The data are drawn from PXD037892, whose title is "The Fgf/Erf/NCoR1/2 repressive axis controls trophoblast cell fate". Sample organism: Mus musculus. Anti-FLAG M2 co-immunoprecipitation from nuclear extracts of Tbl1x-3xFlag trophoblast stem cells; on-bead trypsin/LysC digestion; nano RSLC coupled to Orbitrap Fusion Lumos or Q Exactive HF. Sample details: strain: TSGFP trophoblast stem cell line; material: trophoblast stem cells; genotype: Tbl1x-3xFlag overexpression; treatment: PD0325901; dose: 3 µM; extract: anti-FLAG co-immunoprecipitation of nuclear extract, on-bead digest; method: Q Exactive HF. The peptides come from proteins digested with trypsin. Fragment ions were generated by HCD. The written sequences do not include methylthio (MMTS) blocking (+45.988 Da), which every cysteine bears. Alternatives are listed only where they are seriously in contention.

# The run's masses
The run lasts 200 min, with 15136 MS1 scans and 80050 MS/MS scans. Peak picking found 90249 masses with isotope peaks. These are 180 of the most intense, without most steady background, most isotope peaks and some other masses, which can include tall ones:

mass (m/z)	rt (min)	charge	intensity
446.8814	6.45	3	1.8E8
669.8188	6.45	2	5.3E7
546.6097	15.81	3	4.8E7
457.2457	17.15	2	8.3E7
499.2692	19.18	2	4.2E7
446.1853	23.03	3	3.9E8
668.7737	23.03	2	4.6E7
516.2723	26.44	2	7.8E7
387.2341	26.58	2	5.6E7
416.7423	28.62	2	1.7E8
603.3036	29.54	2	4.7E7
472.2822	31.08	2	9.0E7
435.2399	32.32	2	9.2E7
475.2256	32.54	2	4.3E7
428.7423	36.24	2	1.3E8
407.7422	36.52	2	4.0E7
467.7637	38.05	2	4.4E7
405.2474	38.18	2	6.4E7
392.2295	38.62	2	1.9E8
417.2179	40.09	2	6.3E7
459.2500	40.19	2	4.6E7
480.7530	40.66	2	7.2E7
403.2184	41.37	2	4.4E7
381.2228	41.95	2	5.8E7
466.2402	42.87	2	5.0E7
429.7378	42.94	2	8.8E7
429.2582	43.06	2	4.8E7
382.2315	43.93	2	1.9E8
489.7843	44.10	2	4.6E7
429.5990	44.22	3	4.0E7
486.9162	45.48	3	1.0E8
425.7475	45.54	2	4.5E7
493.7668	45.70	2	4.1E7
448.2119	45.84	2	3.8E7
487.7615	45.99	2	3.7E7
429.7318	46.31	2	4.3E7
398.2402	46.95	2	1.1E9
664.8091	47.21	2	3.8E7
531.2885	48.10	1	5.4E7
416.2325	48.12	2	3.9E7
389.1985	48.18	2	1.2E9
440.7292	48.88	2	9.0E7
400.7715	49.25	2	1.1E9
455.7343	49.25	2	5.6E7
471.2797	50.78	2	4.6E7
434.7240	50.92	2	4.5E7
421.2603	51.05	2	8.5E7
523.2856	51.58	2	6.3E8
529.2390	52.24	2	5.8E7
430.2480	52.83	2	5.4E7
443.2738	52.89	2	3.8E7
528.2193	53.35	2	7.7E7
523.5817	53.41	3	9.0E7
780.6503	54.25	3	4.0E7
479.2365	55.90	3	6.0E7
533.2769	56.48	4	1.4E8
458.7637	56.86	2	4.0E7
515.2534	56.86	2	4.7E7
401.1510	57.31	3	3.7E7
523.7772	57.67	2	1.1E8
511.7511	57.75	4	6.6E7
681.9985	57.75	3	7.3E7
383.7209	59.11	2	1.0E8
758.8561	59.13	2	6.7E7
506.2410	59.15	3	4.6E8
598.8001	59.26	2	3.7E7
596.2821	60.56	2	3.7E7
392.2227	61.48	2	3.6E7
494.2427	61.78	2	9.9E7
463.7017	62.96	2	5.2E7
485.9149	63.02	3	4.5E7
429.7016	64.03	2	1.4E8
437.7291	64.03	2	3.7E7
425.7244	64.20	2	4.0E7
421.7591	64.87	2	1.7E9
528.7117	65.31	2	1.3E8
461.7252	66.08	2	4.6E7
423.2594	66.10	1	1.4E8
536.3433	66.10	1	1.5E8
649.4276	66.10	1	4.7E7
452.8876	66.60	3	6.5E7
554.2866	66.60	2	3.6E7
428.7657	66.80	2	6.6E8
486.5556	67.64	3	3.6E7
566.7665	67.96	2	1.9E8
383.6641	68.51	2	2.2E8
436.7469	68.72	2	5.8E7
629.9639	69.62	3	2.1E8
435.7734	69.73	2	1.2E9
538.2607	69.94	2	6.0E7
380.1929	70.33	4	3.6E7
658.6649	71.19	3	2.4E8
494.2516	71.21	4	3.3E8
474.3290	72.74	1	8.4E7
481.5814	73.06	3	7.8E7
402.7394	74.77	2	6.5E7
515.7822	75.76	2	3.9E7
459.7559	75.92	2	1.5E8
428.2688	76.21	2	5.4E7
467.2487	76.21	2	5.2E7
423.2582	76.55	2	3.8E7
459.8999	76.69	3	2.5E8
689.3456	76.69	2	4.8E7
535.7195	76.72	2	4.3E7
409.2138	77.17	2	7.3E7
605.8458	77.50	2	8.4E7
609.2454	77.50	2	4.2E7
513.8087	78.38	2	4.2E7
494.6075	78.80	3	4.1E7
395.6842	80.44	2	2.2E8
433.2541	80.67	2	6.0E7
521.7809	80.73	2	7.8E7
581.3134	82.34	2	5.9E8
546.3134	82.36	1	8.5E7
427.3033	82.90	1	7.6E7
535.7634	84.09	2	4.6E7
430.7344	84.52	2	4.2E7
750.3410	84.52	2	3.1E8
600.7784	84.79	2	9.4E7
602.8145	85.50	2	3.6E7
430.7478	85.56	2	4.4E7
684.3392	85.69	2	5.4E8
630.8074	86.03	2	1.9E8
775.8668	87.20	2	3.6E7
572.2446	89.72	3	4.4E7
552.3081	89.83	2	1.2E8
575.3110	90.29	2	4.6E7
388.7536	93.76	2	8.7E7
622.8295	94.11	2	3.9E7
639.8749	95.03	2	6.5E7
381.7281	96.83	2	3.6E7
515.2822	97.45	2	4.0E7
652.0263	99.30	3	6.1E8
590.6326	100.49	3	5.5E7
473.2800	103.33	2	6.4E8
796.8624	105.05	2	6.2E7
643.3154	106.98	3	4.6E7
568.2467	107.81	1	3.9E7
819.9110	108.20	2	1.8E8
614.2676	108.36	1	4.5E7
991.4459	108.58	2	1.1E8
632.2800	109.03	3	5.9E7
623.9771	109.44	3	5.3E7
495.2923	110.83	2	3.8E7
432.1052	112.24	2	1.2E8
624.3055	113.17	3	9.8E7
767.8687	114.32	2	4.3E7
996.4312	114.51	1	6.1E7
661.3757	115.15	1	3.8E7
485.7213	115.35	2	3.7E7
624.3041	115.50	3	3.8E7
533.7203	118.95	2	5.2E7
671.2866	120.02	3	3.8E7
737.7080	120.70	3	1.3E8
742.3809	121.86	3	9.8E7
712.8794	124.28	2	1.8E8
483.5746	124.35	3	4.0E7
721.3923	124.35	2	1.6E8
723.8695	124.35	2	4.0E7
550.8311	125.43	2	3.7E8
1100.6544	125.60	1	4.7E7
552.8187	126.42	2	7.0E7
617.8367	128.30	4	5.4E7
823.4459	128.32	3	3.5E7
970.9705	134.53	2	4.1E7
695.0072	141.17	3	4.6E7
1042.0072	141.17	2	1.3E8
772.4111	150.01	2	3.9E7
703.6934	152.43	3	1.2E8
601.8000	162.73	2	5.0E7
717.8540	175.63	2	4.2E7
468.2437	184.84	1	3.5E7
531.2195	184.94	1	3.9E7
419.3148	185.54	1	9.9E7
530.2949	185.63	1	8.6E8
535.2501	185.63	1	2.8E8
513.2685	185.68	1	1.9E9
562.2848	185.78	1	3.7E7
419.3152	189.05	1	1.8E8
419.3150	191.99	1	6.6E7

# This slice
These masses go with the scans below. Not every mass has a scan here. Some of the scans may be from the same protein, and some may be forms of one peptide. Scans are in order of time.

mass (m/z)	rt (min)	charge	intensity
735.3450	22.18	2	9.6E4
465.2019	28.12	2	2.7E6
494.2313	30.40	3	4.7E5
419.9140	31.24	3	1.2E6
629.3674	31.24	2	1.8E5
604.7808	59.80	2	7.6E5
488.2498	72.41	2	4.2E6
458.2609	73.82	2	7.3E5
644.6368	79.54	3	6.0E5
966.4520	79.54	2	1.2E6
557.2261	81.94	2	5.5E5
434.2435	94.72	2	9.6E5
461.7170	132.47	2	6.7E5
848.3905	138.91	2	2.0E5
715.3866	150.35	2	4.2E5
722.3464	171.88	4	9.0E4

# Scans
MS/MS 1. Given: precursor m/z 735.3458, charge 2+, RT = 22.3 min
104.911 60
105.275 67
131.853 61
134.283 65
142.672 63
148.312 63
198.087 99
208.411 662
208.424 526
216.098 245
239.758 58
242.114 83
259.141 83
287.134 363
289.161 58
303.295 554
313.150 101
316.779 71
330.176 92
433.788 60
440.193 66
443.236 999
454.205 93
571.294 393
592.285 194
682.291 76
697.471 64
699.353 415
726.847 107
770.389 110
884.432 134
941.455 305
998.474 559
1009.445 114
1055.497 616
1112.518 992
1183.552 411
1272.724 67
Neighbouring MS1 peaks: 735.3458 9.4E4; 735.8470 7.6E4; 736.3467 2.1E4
Peak annotations: [(198.087, "b3-H2O"), (216.098, "b3"), (259.141, "a4"), (287.134, "b4"), (289.161, "y3"), (443.236, "y5"), (454.205, "b7-H2O"), (571.294, "y7"), (592.285, "y17++"), (682.291, "b11-H2O"), (699.353, "y9"), (770.389, "y10"), (884.432, "y12"), (941.455, "y13"), (998.474, "y14"), (1009.445, "b16-H2O"), (1055.497, "y15"), (1112.518, "y16"), (1183.552, "y17")]
ID: ASGAAGGGGGGAGAGAPGGGR [confident]
Protein: Integrator complex subunit 3 (Ints3, Q7TPD0)

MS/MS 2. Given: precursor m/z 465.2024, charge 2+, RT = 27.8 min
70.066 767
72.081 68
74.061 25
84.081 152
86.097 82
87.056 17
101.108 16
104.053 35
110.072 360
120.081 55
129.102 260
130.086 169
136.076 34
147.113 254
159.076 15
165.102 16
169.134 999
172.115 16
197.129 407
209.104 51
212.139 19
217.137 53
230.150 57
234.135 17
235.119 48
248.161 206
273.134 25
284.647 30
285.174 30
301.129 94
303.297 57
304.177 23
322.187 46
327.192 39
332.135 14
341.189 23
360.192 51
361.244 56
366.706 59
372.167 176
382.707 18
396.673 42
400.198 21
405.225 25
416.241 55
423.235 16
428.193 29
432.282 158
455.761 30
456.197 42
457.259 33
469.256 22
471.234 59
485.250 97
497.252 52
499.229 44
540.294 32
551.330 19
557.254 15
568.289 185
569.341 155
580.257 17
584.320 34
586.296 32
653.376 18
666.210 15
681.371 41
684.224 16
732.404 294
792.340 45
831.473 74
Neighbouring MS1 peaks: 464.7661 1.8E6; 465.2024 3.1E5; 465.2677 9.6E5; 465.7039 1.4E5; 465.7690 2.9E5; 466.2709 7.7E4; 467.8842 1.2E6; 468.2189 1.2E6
Peak annotations: [(70.066, "immonium P"), (72.081, "immonium V"), (84.081, "immonium K-NH3"), (87.056, "immonium N"), (101.108, "immonium K"), (110.072, "immonium H"), (129.102, "y1-H2O"), (130.086, "y1-NH3"), (147.113, "y1"), (235.119, "b2"), (332.135, "b3-H2O"), (396.673, "y7++"), (456.197, "precursor-H2O++"), (580.257, "y5"), (666.210, "b6-H2O"), (684.224, "b6"), (792.340, "y7")]
ID: HPDCANVK [confident]
Protein: E3 ubiquitin-protein ligase TRIP12 (Trip12, G5E870)

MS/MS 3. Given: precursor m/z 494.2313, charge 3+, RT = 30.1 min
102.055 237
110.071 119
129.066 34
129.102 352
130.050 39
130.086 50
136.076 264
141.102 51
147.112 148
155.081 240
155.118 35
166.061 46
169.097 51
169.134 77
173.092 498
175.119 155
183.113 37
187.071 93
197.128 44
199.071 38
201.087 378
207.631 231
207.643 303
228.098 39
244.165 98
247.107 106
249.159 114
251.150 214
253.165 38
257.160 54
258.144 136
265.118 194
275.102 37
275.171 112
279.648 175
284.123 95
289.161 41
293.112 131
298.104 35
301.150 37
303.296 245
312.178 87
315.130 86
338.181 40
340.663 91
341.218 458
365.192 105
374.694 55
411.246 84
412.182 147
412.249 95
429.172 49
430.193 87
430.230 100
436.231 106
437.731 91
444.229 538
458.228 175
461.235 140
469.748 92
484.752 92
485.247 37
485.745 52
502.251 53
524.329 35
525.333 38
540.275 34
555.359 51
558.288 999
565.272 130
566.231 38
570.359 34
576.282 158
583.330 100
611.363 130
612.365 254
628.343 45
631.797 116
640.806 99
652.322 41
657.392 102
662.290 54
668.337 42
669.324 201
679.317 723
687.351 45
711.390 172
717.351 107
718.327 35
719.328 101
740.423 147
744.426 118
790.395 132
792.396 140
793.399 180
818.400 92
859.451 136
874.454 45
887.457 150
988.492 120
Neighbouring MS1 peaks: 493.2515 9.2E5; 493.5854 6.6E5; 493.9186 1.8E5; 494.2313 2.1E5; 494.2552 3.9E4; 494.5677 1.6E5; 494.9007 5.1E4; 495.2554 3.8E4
Peak annotations: [(102.055, "immonium E"), (129.102, "y1-H2O"), (130.086, "y1-NH3"), (136.076, "immonium Y"), (147.112, "y1"), (173.092, "a2"), (201.087, "b2"), (244.165, "y2"), (341.218, "y3"), (430.230, "y8++"), (485.745, "y9-H2O++"), (570.359, "y5"), (576.282, "y10++"), (631.797, "y11-H2O++"), (640.806, "y11++"), (657.392, "y6"), (744.426, "y7"), (859.451, "y8"), (988.492, "y9")]
ID: AEEYEDSSTKPPK [confident]
Protein: Integrator complex subunit 3 (Ints3, Q7TPD0)

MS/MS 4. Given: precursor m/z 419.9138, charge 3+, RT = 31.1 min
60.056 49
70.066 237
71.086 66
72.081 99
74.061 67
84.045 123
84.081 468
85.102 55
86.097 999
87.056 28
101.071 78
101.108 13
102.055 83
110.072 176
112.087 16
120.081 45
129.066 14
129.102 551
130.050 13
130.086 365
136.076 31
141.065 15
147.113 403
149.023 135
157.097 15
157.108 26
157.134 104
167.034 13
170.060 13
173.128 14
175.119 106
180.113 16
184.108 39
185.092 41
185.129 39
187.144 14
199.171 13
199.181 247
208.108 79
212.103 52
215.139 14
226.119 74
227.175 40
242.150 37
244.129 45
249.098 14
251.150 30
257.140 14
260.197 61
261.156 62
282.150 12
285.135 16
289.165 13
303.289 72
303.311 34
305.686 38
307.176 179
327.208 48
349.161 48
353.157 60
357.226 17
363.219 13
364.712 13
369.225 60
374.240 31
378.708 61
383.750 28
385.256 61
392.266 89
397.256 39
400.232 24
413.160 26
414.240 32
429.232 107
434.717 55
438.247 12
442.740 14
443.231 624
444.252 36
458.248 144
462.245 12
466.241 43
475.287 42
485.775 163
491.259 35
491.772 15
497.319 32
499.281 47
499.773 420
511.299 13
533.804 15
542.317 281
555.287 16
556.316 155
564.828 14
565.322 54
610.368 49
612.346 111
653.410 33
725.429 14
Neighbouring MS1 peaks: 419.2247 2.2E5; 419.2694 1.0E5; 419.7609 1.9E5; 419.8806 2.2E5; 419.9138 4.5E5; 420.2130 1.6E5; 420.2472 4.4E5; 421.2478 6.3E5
Peak annotations: [(72.081, "immonium V"), (74.061, "y1++"), (84.045, "immonium E-H2O"), (84.081, "immonium K-NH3"), (86.097, "immonium L/I"), (87.056, "immonium N"), (101.108, "immonium K"), (102.055, "immonium E"), (112.087, "immonium R-NH3"), (129.102, "y1-H2O"), (130.086, "y1-NH3"), (147.113, "y1"), (187.144, "y3++"), (199.181, "internal LL-CO"), (227.175, "internal LL"), (260.197, "y2"), (357.226, "b3"), (378.708, "b6++"), (414.240, "precursor-NH3+++"), (434.717, "b7-NH3++"), (443.231, "b7++"), (491.259, "b8-NH3++"), (499.773, "b8++"), (542.317, "y9-H2O++"), (556.316, "b9++")]
ID: RTVNREELLK [probable]
Protein: E3 ubiquitin-protein ligase TRIP12 (Trip12, G5E870)

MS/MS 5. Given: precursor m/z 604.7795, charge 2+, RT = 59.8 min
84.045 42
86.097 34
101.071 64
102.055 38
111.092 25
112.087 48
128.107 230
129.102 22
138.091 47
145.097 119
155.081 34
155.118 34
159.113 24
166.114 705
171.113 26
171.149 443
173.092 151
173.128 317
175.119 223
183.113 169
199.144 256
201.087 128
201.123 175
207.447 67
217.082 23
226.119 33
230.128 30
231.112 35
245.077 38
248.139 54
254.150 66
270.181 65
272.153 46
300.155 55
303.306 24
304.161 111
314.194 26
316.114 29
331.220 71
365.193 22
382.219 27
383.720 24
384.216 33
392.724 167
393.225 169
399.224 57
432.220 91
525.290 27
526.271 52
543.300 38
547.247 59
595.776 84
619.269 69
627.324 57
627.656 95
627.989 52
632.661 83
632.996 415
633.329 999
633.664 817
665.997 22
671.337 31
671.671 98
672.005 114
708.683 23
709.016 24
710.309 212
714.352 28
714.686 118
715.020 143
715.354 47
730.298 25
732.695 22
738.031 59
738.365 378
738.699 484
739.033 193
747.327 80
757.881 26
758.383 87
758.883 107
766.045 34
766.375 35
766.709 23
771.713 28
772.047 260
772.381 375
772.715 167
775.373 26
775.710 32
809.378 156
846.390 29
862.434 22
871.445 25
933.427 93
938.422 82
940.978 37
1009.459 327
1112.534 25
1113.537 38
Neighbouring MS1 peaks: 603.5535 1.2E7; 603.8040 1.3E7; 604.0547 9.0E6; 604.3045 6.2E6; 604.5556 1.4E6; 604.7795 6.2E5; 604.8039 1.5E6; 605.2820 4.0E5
Peak annotations: [(84.045, "immonium E-H2O"), (101.071, "a1"), (102.055, "immonium E"), (112.087, "immonium R-NH3"), (175.119, "y1"), (248.139, "a2"), (304.161, "y2"), (595.776, "precursor-H2O++"), (619.269, "y5"), (730.298, "y6-NH3"), (747.327, "y6"), (846.390, "y7"), (933.427, "y8")]
ID: QFSVQAEDER [probable]
Protein: E3 ubiquitin-protein ligase TRIP12 (Trip12, G5E870)
Probably co-isolated: VVAEVYDQER/2 at m/z 604.30, with b2 199.144, b3 270.181, b4 399.224, y3 432.220, y4 547.247, y5 710.309, y6 809.378, y7 938.422, y8 1009.459

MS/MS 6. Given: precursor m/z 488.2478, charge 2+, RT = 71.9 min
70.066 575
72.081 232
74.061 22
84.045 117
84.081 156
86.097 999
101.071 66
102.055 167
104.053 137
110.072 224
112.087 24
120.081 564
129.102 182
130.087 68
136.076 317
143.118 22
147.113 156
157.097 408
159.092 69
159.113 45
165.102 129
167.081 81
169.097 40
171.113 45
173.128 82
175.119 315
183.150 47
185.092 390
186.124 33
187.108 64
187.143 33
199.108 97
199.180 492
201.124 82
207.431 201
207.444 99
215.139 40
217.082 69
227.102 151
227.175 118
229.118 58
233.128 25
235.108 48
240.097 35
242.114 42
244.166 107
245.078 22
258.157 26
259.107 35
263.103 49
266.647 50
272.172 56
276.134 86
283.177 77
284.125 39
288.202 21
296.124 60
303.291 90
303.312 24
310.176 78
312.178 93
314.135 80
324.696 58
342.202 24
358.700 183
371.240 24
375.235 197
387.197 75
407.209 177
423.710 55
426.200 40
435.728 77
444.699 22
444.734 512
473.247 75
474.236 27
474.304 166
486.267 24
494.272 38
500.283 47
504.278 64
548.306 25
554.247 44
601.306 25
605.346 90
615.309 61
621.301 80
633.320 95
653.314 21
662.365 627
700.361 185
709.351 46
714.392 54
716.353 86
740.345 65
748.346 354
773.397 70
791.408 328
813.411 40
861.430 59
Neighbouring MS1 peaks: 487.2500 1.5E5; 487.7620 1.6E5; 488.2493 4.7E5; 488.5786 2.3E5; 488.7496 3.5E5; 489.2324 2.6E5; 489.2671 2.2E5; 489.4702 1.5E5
Peak annotations: [(70.066, "immonium P"), (72.081, "immonium V"), (84.045, "immonium E-H2O"), (86.097, "immonium L/I"), (102.055, "immonium E"), (104.053, "immonium M"), (112.087, "immonium R-NH3"), (157.097, "a2"), (159.113, "internal VS-CO"), (167.081, "b2-H2O"), (169.097, "internal VS-H2O"), (173.128, "internal SL-CO"), (175.119, "y1"), (185.092, "b2"), (187.108, "internal VS"), (199.108, "internal PE-CO"), (201.124, "internal SL"), (227.102, "internal PE"), (284.125, "internal PEG"), (288.202, "y2"), (296.124, "b3-H2O"), (314.135, "b3"), (375.235, "y3"), (435.728, "y8-H2O++"), (444.734, "y8++"), (474.304, "y4"), (605.346, "y5"), (662.365, "y6"), (773.397, "y7-H2O"), (791.408, "y7")]
ID: SPEGMVSLR [confident]
Protein: Nucleolar protein 6 (Nol6, Q8R5K4)

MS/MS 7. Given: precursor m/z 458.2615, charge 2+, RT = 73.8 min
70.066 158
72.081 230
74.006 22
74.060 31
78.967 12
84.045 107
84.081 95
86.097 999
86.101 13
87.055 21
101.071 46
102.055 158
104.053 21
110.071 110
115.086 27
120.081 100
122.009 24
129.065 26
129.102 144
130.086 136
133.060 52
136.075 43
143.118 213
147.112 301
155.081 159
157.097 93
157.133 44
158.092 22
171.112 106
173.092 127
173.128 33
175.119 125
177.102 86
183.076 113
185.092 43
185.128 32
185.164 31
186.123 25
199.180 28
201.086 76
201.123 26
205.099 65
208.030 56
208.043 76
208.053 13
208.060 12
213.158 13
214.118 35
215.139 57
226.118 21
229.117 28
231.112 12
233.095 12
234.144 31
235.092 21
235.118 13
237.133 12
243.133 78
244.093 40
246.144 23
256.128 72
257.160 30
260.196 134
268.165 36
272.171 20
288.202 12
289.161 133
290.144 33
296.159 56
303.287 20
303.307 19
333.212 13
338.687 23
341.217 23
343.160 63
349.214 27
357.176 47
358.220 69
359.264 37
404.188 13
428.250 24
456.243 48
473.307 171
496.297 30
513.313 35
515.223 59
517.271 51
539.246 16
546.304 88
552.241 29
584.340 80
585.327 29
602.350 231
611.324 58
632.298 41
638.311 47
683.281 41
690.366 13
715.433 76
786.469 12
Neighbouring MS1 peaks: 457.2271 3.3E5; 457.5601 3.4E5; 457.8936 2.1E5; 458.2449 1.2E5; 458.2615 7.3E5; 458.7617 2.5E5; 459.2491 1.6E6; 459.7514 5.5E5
Peak annotations: [(72.081, "immonium V"), (84.045, "immonium E-H2O"), (84.081, "immonium K-NH3"), (86.097, "immonium L/I"), (87.055, "immonium N"), (102.055, "a1"), (129.102, "y1-H2O"), (130.086, "y1-NH3"), (147.112, "y1"), (157.133, "internal AL-CO"), (173.092, "a2"), (183.076, "b2-H2O"), (185.128, "internal AL"), (185.164, "internal VI-CO"), (186.123, "internal NV-CO"), (201.086, "b2"), (213.158, "internal VI"), (214.118, "internal NV"), (215.139, "internal LE-CO"), (243.133, "internal LE"), (244.093, "internal EN"), (260.196, "y2"), (296.159, "b3-H2O"), (343.160, "internal ENV"), (349.214, "y6-H2O++"), (357.176, "internal LEN"), (358.220, "y6++"), (359.264, "y3"), (456.243, "internal LENV"), (473.307, "y4"), (539.246, "b5-H2O"), (584.340, "y5-H2O"), (585.327, "y5-NH3"), (602.350, "y5"), (638.311, "b6-H2O"), (715.433, "y6"), (786.469, "y7")]
ID: EALENVIK [confident]
Protein: HEAT repeat-containing protein 1 (Heatr1, G3X9B1)

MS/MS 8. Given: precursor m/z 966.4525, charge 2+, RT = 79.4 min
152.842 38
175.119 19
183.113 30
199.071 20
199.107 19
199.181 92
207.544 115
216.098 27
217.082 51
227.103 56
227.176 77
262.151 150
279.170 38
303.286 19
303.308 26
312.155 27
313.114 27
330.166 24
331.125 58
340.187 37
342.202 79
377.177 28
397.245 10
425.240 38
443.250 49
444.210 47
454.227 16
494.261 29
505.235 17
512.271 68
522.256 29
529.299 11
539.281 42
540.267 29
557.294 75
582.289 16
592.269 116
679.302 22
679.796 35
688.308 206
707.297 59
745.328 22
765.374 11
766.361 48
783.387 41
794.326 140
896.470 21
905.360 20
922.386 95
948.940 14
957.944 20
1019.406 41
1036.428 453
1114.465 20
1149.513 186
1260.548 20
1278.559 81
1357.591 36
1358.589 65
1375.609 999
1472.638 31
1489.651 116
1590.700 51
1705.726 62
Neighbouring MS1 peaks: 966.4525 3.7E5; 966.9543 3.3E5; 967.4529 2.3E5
Peak annotations: [(175.119, "y1"), (199.071, "internal DT-H2O"), (199.107, "internal PE-CO"), (199.181, "a2"), (216.098, "internal TN"), (217.082, "internal DT"), (227.103, "internal PE"), (227.176, "b2"), (262.151, "y2"), (312.155, "internal LDT-H2O"), (313.114, "internal DTN-H2O"), (330.166, "internal LDT"), (331.125, "internal DTN"), (340.187, "internal PEI"), (342.202, "b3"), (377.177, "y3"), (425.240, "b4-H2O"), (443.250, "b4"), (444.210, "internal LDTN"), (454.227, "internal NPEI"), (505.235, "y4"), (529.299, "a5"), (539.281, "b5-H2O"), (540.267, "b5-NH3"), (557.294, "b5"), (582.289, "internal PEINQ"), (592.269, "y5"), (679.302, "y12-H2O++"), (679.796, "y12-NH3++"), (688.308, "y12++"), (707.297, "y6"), (745.328, "y13++"), (765.374, "b7-H2O"), (766.361, "b7-NH3"), (783.387, "b7"), (794.326, "y7"), (896.470, "b8"), (905.360, "y8-NH3"), (922.386, "y8"), (957.944, "precursor-NH3++"), (1019.406, "y9-NH3"), (1036.428, "y9"), (1149.513, "y10"), (1260.548, "y11-H2O"), (1278.559, "y11"), (1357.591, "y12-H2O"), (1358.589, "y12-NH3"), (1375.609, "y12"), (1472.638, "y13-NH3"), (1489.651, "y13"), (1590.700, "y14"), (1705.726, "y15")]
ID: LLDTNPEINQSDSQDSR [confident]
Protein: E3 ubiquitin-protein ligase TRIP12 (Trip12, G5E870)

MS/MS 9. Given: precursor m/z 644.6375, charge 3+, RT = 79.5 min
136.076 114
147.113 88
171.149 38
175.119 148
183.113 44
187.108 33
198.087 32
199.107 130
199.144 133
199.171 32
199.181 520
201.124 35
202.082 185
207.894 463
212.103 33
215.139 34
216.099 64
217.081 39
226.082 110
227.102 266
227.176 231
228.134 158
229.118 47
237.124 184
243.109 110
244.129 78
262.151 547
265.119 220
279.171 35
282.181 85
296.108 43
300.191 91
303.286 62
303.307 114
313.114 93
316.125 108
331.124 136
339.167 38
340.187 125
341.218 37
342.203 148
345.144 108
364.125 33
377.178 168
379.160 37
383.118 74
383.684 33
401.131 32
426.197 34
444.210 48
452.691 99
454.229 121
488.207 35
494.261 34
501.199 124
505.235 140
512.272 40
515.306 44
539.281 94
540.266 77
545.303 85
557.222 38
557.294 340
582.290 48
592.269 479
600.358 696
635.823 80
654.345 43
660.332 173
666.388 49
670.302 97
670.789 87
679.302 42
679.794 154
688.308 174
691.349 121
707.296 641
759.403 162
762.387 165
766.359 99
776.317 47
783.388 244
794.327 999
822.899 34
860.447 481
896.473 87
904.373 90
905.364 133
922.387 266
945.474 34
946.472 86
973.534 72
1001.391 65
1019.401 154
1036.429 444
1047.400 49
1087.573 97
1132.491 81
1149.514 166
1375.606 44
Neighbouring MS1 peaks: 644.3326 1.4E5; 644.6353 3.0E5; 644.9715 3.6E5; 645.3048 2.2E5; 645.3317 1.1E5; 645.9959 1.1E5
Same neutral mass as scan 8, in a different charge state and at about the same time. Shared peaks include that scan's y5, y6, y7, y8, y9, y10, y12 and y12++.
Peak annotations: [(175.119, "y1"), (198.087, "internal TN-H2O"), (199.107, "internal PE-CO"), (199.181, "a2"), (201.124, "internal LD-CO"), (212.103, "internal NP"), (216.099, "internal TN"), (217.081, "internal DT"), (227.102, "internal PE"), (227.176, "b2"), (228.134, "internal IN"), (229.118, "internal LD"), (243.109, "internal NQ"), (262.151, "y2"), (313.114, "internal DTN-H2O"), (331.124, "internal DTN"), (340.187, "internal PEI"), (342.203, "b3"), (345.144, "y6-H2O++"), (377.178, "y3"), (444.210, "internal LDTN"), (452.691, "y8-H2O++"), (454.229, "internal NPEI"), (488.207, "y4-NH3"), (505.235, "y4"), (539.281, "b5-H2O"), (540.266, "b5-NH3"), (557.294, "b5"), (582.290, "internal PEINQ"), (592.269, "y5"), (654.345, "b6"), (679.302, "y12-H2O++"), (679.794, "y12-NH3++"), (688.308, "y12++"), (707.296, "y6"), (766.359, "b7-NH3"), (776.317, "y7-H2O"), (783.388, "b7"), (794.327, "y7"), (896.473, "b8"), (904.373, "y8-H2O"), (905.364, "y8-NH3"), (922.387, "y8"), (1019.401, "y9-NH3"), (1036.429, "y9"), (1132.491, "y10-NH3"), (1149.514, "y10"), (1375.606, "y12")]
ID: LLDTNPEINQSDSQDSR [confident]
Protein: E3 ubiquitin-protein ligase TRIP12 (Trip12, G5E870)

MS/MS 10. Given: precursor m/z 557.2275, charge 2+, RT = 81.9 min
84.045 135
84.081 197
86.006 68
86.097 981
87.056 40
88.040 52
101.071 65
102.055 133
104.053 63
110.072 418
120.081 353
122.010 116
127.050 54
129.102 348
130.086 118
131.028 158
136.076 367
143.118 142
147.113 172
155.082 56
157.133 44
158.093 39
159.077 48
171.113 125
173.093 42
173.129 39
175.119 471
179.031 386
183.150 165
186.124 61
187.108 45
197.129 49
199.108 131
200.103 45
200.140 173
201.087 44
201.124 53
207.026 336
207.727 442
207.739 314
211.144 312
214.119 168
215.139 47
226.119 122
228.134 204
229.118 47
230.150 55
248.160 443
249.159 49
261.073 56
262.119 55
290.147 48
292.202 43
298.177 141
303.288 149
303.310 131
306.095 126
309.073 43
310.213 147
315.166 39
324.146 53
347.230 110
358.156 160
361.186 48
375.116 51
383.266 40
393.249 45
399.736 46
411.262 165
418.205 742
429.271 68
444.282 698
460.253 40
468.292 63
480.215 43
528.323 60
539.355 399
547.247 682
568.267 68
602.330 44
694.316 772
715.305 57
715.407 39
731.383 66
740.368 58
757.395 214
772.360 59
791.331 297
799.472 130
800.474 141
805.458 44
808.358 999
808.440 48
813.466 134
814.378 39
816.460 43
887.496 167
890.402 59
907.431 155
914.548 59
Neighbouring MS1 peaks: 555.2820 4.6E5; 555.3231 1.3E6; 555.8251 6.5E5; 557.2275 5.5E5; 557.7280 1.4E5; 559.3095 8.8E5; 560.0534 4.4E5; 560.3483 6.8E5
Peak annotations: [(84.045, "immonium E-H2O"), (87.056, "immonium N"), (88.040, "immonium D"), (102.055, "immonium E"), (120.081, "immonium F"), (158.093, "y1-NH3"), (175.119, "y1"), (179.031, "a2"), (207.026, "b2"), (290.147, "y2"), (306.095, "b3"), (361.186, "y3"), (418.205, "y4"), (547.247, "y5"), (694.316, "y6"), (791.331, "y7-NH3"), (808.358, "y7"), (890.402, "y8-NH3"), (907.431, "y8")]
ID: GCVNFEGADR [confident]
Protein: Interferon regulatory factor 2-binding protein 1 (Irf2bp1, Q8R3Y8)

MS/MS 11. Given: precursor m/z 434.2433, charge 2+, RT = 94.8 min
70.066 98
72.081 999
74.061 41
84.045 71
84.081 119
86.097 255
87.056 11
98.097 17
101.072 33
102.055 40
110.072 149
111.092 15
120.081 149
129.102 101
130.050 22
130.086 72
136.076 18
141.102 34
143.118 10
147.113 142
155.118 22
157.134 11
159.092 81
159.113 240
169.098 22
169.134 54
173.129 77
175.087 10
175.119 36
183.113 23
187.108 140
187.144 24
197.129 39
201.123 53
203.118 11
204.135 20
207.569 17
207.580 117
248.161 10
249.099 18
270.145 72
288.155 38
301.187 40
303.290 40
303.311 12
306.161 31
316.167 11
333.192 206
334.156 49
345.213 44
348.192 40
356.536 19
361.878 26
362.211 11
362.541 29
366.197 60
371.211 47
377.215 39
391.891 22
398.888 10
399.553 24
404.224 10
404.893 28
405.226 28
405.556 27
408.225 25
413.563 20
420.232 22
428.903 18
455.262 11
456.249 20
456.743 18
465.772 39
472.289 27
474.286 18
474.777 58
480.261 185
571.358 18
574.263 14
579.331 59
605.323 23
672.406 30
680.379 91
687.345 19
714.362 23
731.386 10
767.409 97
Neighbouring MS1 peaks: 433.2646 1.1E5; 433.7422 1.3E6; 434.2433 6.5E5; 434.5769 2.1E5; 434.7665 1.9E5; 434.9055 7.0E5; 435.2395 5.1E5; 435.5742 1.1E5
Peak annotations: [(72.081, "immonium V"), (74.061, "immonium T"), (84.081, "immonium K-NH3"), (120.081, "immonium F"), (129.102, "y1-H2O"), (130.086, "y1-NH3"), (147.113, "y1"), (159.092, "immonium W"), (159.113, "a2"), (169.098, "b2-H2O"), (173.129, "internal TV-CO"), (183.113, "internal TV-H2O"), (187.108, "b2"), (201.123, "internal TV"), (270.145, "b3-H2O"), (288.155, "b3"), (306.161, "internal FW-CO"), (316.167, "y2-NH3"), (333.192, "y2"), (334.156, "internal FW"), (348.192, "internal TVF"), (480.261, "y3"), (579.331, "y4"), (680.379, "y5"), (767.409, "y6")]
ID: VSTVFWK at M+1 [probable]
Protein: Eukaryotic translation initiation factor 3 subunit A (Eif3a, P23116)

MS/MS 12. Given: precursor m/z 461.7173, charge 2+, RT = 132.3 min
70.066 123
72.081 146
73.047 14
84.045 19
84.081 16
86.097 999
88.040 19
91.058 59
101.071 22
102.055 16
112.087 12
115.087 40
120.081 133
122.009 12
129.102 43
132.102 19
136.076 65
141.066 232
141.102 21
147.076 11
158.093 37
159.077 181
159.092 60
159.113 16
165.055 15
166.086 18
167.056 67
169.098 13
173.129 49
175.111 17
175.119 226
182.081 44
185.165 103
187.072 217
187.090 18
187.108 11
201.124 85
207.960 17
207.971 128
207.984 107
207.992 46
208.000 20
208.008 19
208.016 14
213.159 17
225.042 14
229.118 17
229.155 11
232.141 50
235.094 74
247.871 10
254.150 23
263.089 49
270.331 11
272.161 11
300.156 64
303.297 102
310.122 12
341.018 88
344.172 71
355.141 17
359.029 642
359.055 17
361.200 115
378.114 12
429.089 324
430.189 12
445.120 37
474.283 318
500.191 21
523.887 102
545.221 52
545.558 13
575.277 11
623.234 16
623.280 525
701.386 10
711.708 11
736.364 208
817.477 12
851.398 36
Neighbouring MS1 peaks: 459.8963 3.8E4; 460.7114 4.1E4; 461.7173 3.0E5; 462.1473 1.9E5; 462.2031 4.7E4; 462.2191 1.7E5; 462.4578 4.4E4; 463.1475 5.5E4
Peak annotations: [(86.097, "immonium L/I"), (88.040, "immonium D"), (112.087, "immonium R-NH3"), (158.093, "y1-NH3"), (159.077, "a2"), (159.092, "immonium W"), (175.119, "y1"), (187.072, "b2"), (201.124, "internal DL-CO"), (229.118, "internal DL"), (235.094, "internal LC-CO"), (263.089, "internal LC"), (272.161, "a3"), (300.156, "b3"), (344.172, "y2-NH3"), (361.200, "y2"), (378.114, "internal DLC"), (474.283, "y3"), (623.280, "y4"), (736.364, "y5"), (851.398, "y6")]
ID: ADLCLWR [confident]
Protein: E3 ubiquitin-protein ligase TRIP12 (Trip12, G5E870)

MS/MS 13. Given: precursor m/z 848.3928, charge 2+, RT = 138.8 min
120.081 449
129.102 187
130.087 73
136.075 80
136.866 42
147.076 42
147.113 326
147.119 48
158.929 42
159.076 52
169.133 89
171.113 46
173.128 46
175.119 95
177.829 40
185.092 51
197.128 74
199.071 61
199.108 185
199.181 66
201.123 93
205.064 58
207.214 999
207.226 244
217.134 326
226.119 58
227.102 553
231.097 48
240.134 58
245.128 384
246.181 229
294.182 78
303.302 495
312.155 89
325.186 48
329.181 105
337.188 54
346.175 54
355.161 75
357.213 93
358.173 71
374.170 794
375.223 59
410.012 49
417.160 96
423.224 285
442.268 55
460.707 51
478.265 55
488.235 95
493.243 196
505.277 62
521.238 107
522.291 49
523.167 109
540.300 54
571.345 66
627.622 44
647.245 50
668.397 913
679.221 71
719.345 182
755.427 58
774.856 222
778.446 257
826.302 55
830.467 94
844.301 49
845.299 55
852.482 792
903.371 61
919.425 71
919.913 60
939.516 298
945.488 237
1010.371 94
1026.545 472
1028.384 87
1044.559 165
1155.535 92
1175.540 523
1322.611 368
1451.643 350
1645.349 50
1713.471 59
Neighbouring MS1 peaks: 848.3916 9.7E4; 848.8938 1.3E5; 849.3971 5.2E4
Peak annotations: [(120.081, "immonium F"), (129.102, "y1-H2O"), (130.087, "y1-NH3"), (147.113, "y1"), (169.133, "internal PV-CO"), (185.092, "internal SP"), (197.128, "internal PV"), (199.108, "internal PE-CO"), (217.134, "a2"), (227.102, "internal PE"), (245.128, "b2"), (246.181, "y2"), (294.182, "internal PPV"), (346.175, "a3"), (357.213, "y3-H2O"), (374.170, "b3"), (375.223, "y3"), (423.224, "internal PPVE"), (478.265, "internal PSPPV"), (493.243, "a4"), (521.238, "b4"), (522.291, "internal PPVEV"), (523.167, "internal PEFC"), (571.345, "y5"), (668.397, "y6"), (755.427, "y7"), (774.856, "y14++"), (844.301, "b7"), (852.482, "y8"), (939.516, "y9"), (1010.371, "b9-H2O"), (1026.545, "y10"), (1028.384, "b9"), (1175.540, "y11"), (1322.611, "y12"), (1451.643, "y13")]
ID: FPEFCSSPSPPVEVK [confident]
Protein: Integrator complex subunit 3 (Ints3, Q7TPD0)

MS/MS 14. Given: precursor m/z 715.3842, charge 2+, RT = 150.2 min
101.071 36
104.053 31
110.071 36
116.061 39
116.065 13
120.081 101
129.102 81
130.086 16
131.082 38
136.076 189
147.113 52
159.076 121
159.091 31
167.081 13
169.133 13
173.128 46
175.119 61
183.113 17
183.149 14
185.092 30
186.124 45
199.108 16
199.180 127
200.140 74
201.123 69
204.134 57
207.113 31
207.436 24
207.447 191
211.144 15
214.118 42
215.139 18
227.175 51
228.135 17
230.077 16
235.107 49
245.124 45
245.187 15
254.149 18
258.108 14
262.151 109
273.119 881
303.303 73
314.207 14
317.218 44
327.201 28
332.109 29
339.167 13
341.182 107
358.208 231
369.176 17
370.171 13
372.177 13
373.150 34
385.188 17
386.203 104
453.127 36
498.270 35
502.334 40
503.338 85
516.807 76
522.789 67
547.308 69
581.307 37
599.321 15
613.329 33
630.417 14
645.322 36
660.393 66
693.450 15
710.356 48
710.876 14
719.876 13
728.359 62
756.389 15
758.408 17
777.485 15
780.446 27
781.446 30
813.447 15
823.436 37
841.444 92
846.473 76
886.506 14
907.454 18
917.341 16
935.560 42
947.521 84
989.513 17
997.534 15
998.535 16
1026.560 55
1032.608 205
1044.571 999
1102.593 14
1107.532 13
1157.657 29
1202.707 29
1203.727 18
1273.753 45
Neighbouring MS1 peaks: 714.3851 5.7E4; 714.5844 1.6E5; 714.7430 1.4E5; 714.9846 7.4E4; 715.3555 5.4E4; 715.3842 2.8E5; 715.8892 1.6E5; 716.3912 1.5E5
Peak annotations: [(129.102, "y1-H2O"), (130.086, "y1-NH3"), (131.082, "a2"), (147.113, "y1"), (159.076, "b2"), (159.091, "immonium W"), (183.149, "internal IP-CO"), (186.124, "y2-H2O"), (199.108, "internal PT"), (200.140, "internal NI-CO"), (204.134, "y2"), (211.144, "internal IP"), (215.139, "internal LT"), (228.135, "internal NI"), (245.124, "a3"), (273.119, "b3"), (317.218, "y3"), (358.208, "a4"), (369.176, "b4-NH3"), (385.188, "internal PTW"), (386.203, "b4"), (498.270, "internal IPTW"), (522.789, "y9++"), (547.308, "y5"), (599.321, "internal PTWLT"), (660.393, "y6"), (728.359, "internal PTWLTE"), (846.473, "y7"), (947.521, "y8"), (1026.560, "y9-H2O"), (1044.571, "y9"), (1157.657, "y10")]
ID: TGNIPTWLTELGK [confident]
Protein: E3 ubiquitin-protein ligase TRIP12 (Trip12, G5E870)

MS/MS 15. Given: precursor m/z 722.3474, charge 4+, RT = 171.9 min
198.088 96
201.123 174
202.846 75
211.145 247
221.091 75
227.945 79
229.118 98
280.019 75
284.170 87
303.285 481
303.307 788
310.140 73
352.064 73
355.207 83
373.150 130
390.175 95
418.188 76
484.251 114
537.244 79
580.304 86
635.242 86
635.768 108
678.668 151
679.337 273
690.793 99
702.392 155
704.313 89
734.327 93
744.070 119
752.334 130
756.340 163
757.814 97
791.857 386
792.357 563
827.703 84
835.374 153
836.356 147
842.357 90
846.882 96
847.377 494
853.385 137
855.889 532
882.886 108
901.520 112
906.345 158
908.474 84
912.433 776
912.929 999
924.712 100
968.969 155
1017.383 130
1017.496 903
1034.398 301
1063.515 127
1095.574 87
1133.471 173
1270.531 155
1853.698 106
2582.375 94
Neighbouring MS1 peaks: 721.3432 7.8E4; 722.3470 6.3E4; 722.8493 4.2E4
Peak annotations: [(211.145, "internal PI"), (284.170, "y2"), (352.064, "internal SCD"), (355.207, "y3"), (373.150, "b3-NH3"), (390.175, "b3"), (484.251, "y4"), (537.244, "b4"), (635.768, "y11++"), (678.668, "y18+++"), (690.793, "y12-H2O++"), (734.327, "b6-H2O"), (752.334, "b6"), (756.340, "y13++"), (791.857, "y14++"), (792.357, "y14++ isotope"), (835.374, "b7-H2O"), (836.356, "b7-NH3"), (846.882, "y15-H2O++"), (847.377, "y15-NH3++"), (853.385, "b7"), (855.889, "y15++"), (906.345, "y8"), (912.433, "y16++"), (912.929, "y16++ isotope"), (968.969, "y17++"), (1017.383, "y9-NH3"), (1017.496, "y18++"), (1034.398, "y9"), (1063.515, "b9"), (1133.471, "y10"), (1270.531, "y11")]
ID: QNFFSQTPILQALQHVQASCDEAHK [confident]
Protein: Integrator complex subunit 3 (Ints3, Q7TPD0)

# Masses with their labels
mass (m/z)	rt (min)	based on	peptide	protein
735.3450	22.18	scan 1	ASGAAGGGGGGAGAGAPGGGR	Ints3
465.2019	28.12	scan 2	HPDCANVK	Trip12
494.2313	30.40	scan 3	AEEYEDSSTKPPK	Ints3
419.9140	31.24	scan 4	RTVNREELLK	Trip12
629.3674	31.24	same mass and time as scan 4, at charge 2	RTVNREELLK	Trip12
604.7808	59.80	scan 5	QFSVQAEDER	Trip12
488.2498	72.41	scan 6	SPEGMVSLR	Nol6
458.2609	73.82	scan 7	EALENVIK	Heatr1
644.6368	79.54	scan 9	LLDTNPEINQSDSQDSR	Trip12
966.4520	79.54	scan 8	LLDTNPEINQSDSQDSR	Trip12
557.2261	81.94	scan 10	GCVNFEGADR	Irf2bp1
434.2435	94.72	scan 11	VSTVFWK at M+1	Eif3a
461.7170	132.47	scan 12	ADLCLWR	Trip12
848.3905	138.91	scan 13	FPEFCSSPSPPVEVK	Ints3
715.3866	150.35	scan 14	TGNIPTWLTELGK	Trip12
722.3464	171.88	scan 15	QNFFSQTPILQALQHVQASCDEAHK	Ints3

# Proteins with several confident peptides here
- Scans 1, 3, 13 and 15: 4 peptides of Integrator complex subunit 3 (Ints3, Q7TPD0). These scans cover residues 14-34, 492-506, 938-962 and 972-984 of its 1041 residues.
- Scans 2, 4, 5, 8, 9, 12 and 14: 6 peptides of E3 ubiquitin-protein ligase TRIP12 (Trip12, G5E870). These scans cover residues 1306-1313, 1398-1407, 1557-1569, 1598-1614, 1624-1633 and 1678-1684 of its 2025 residues.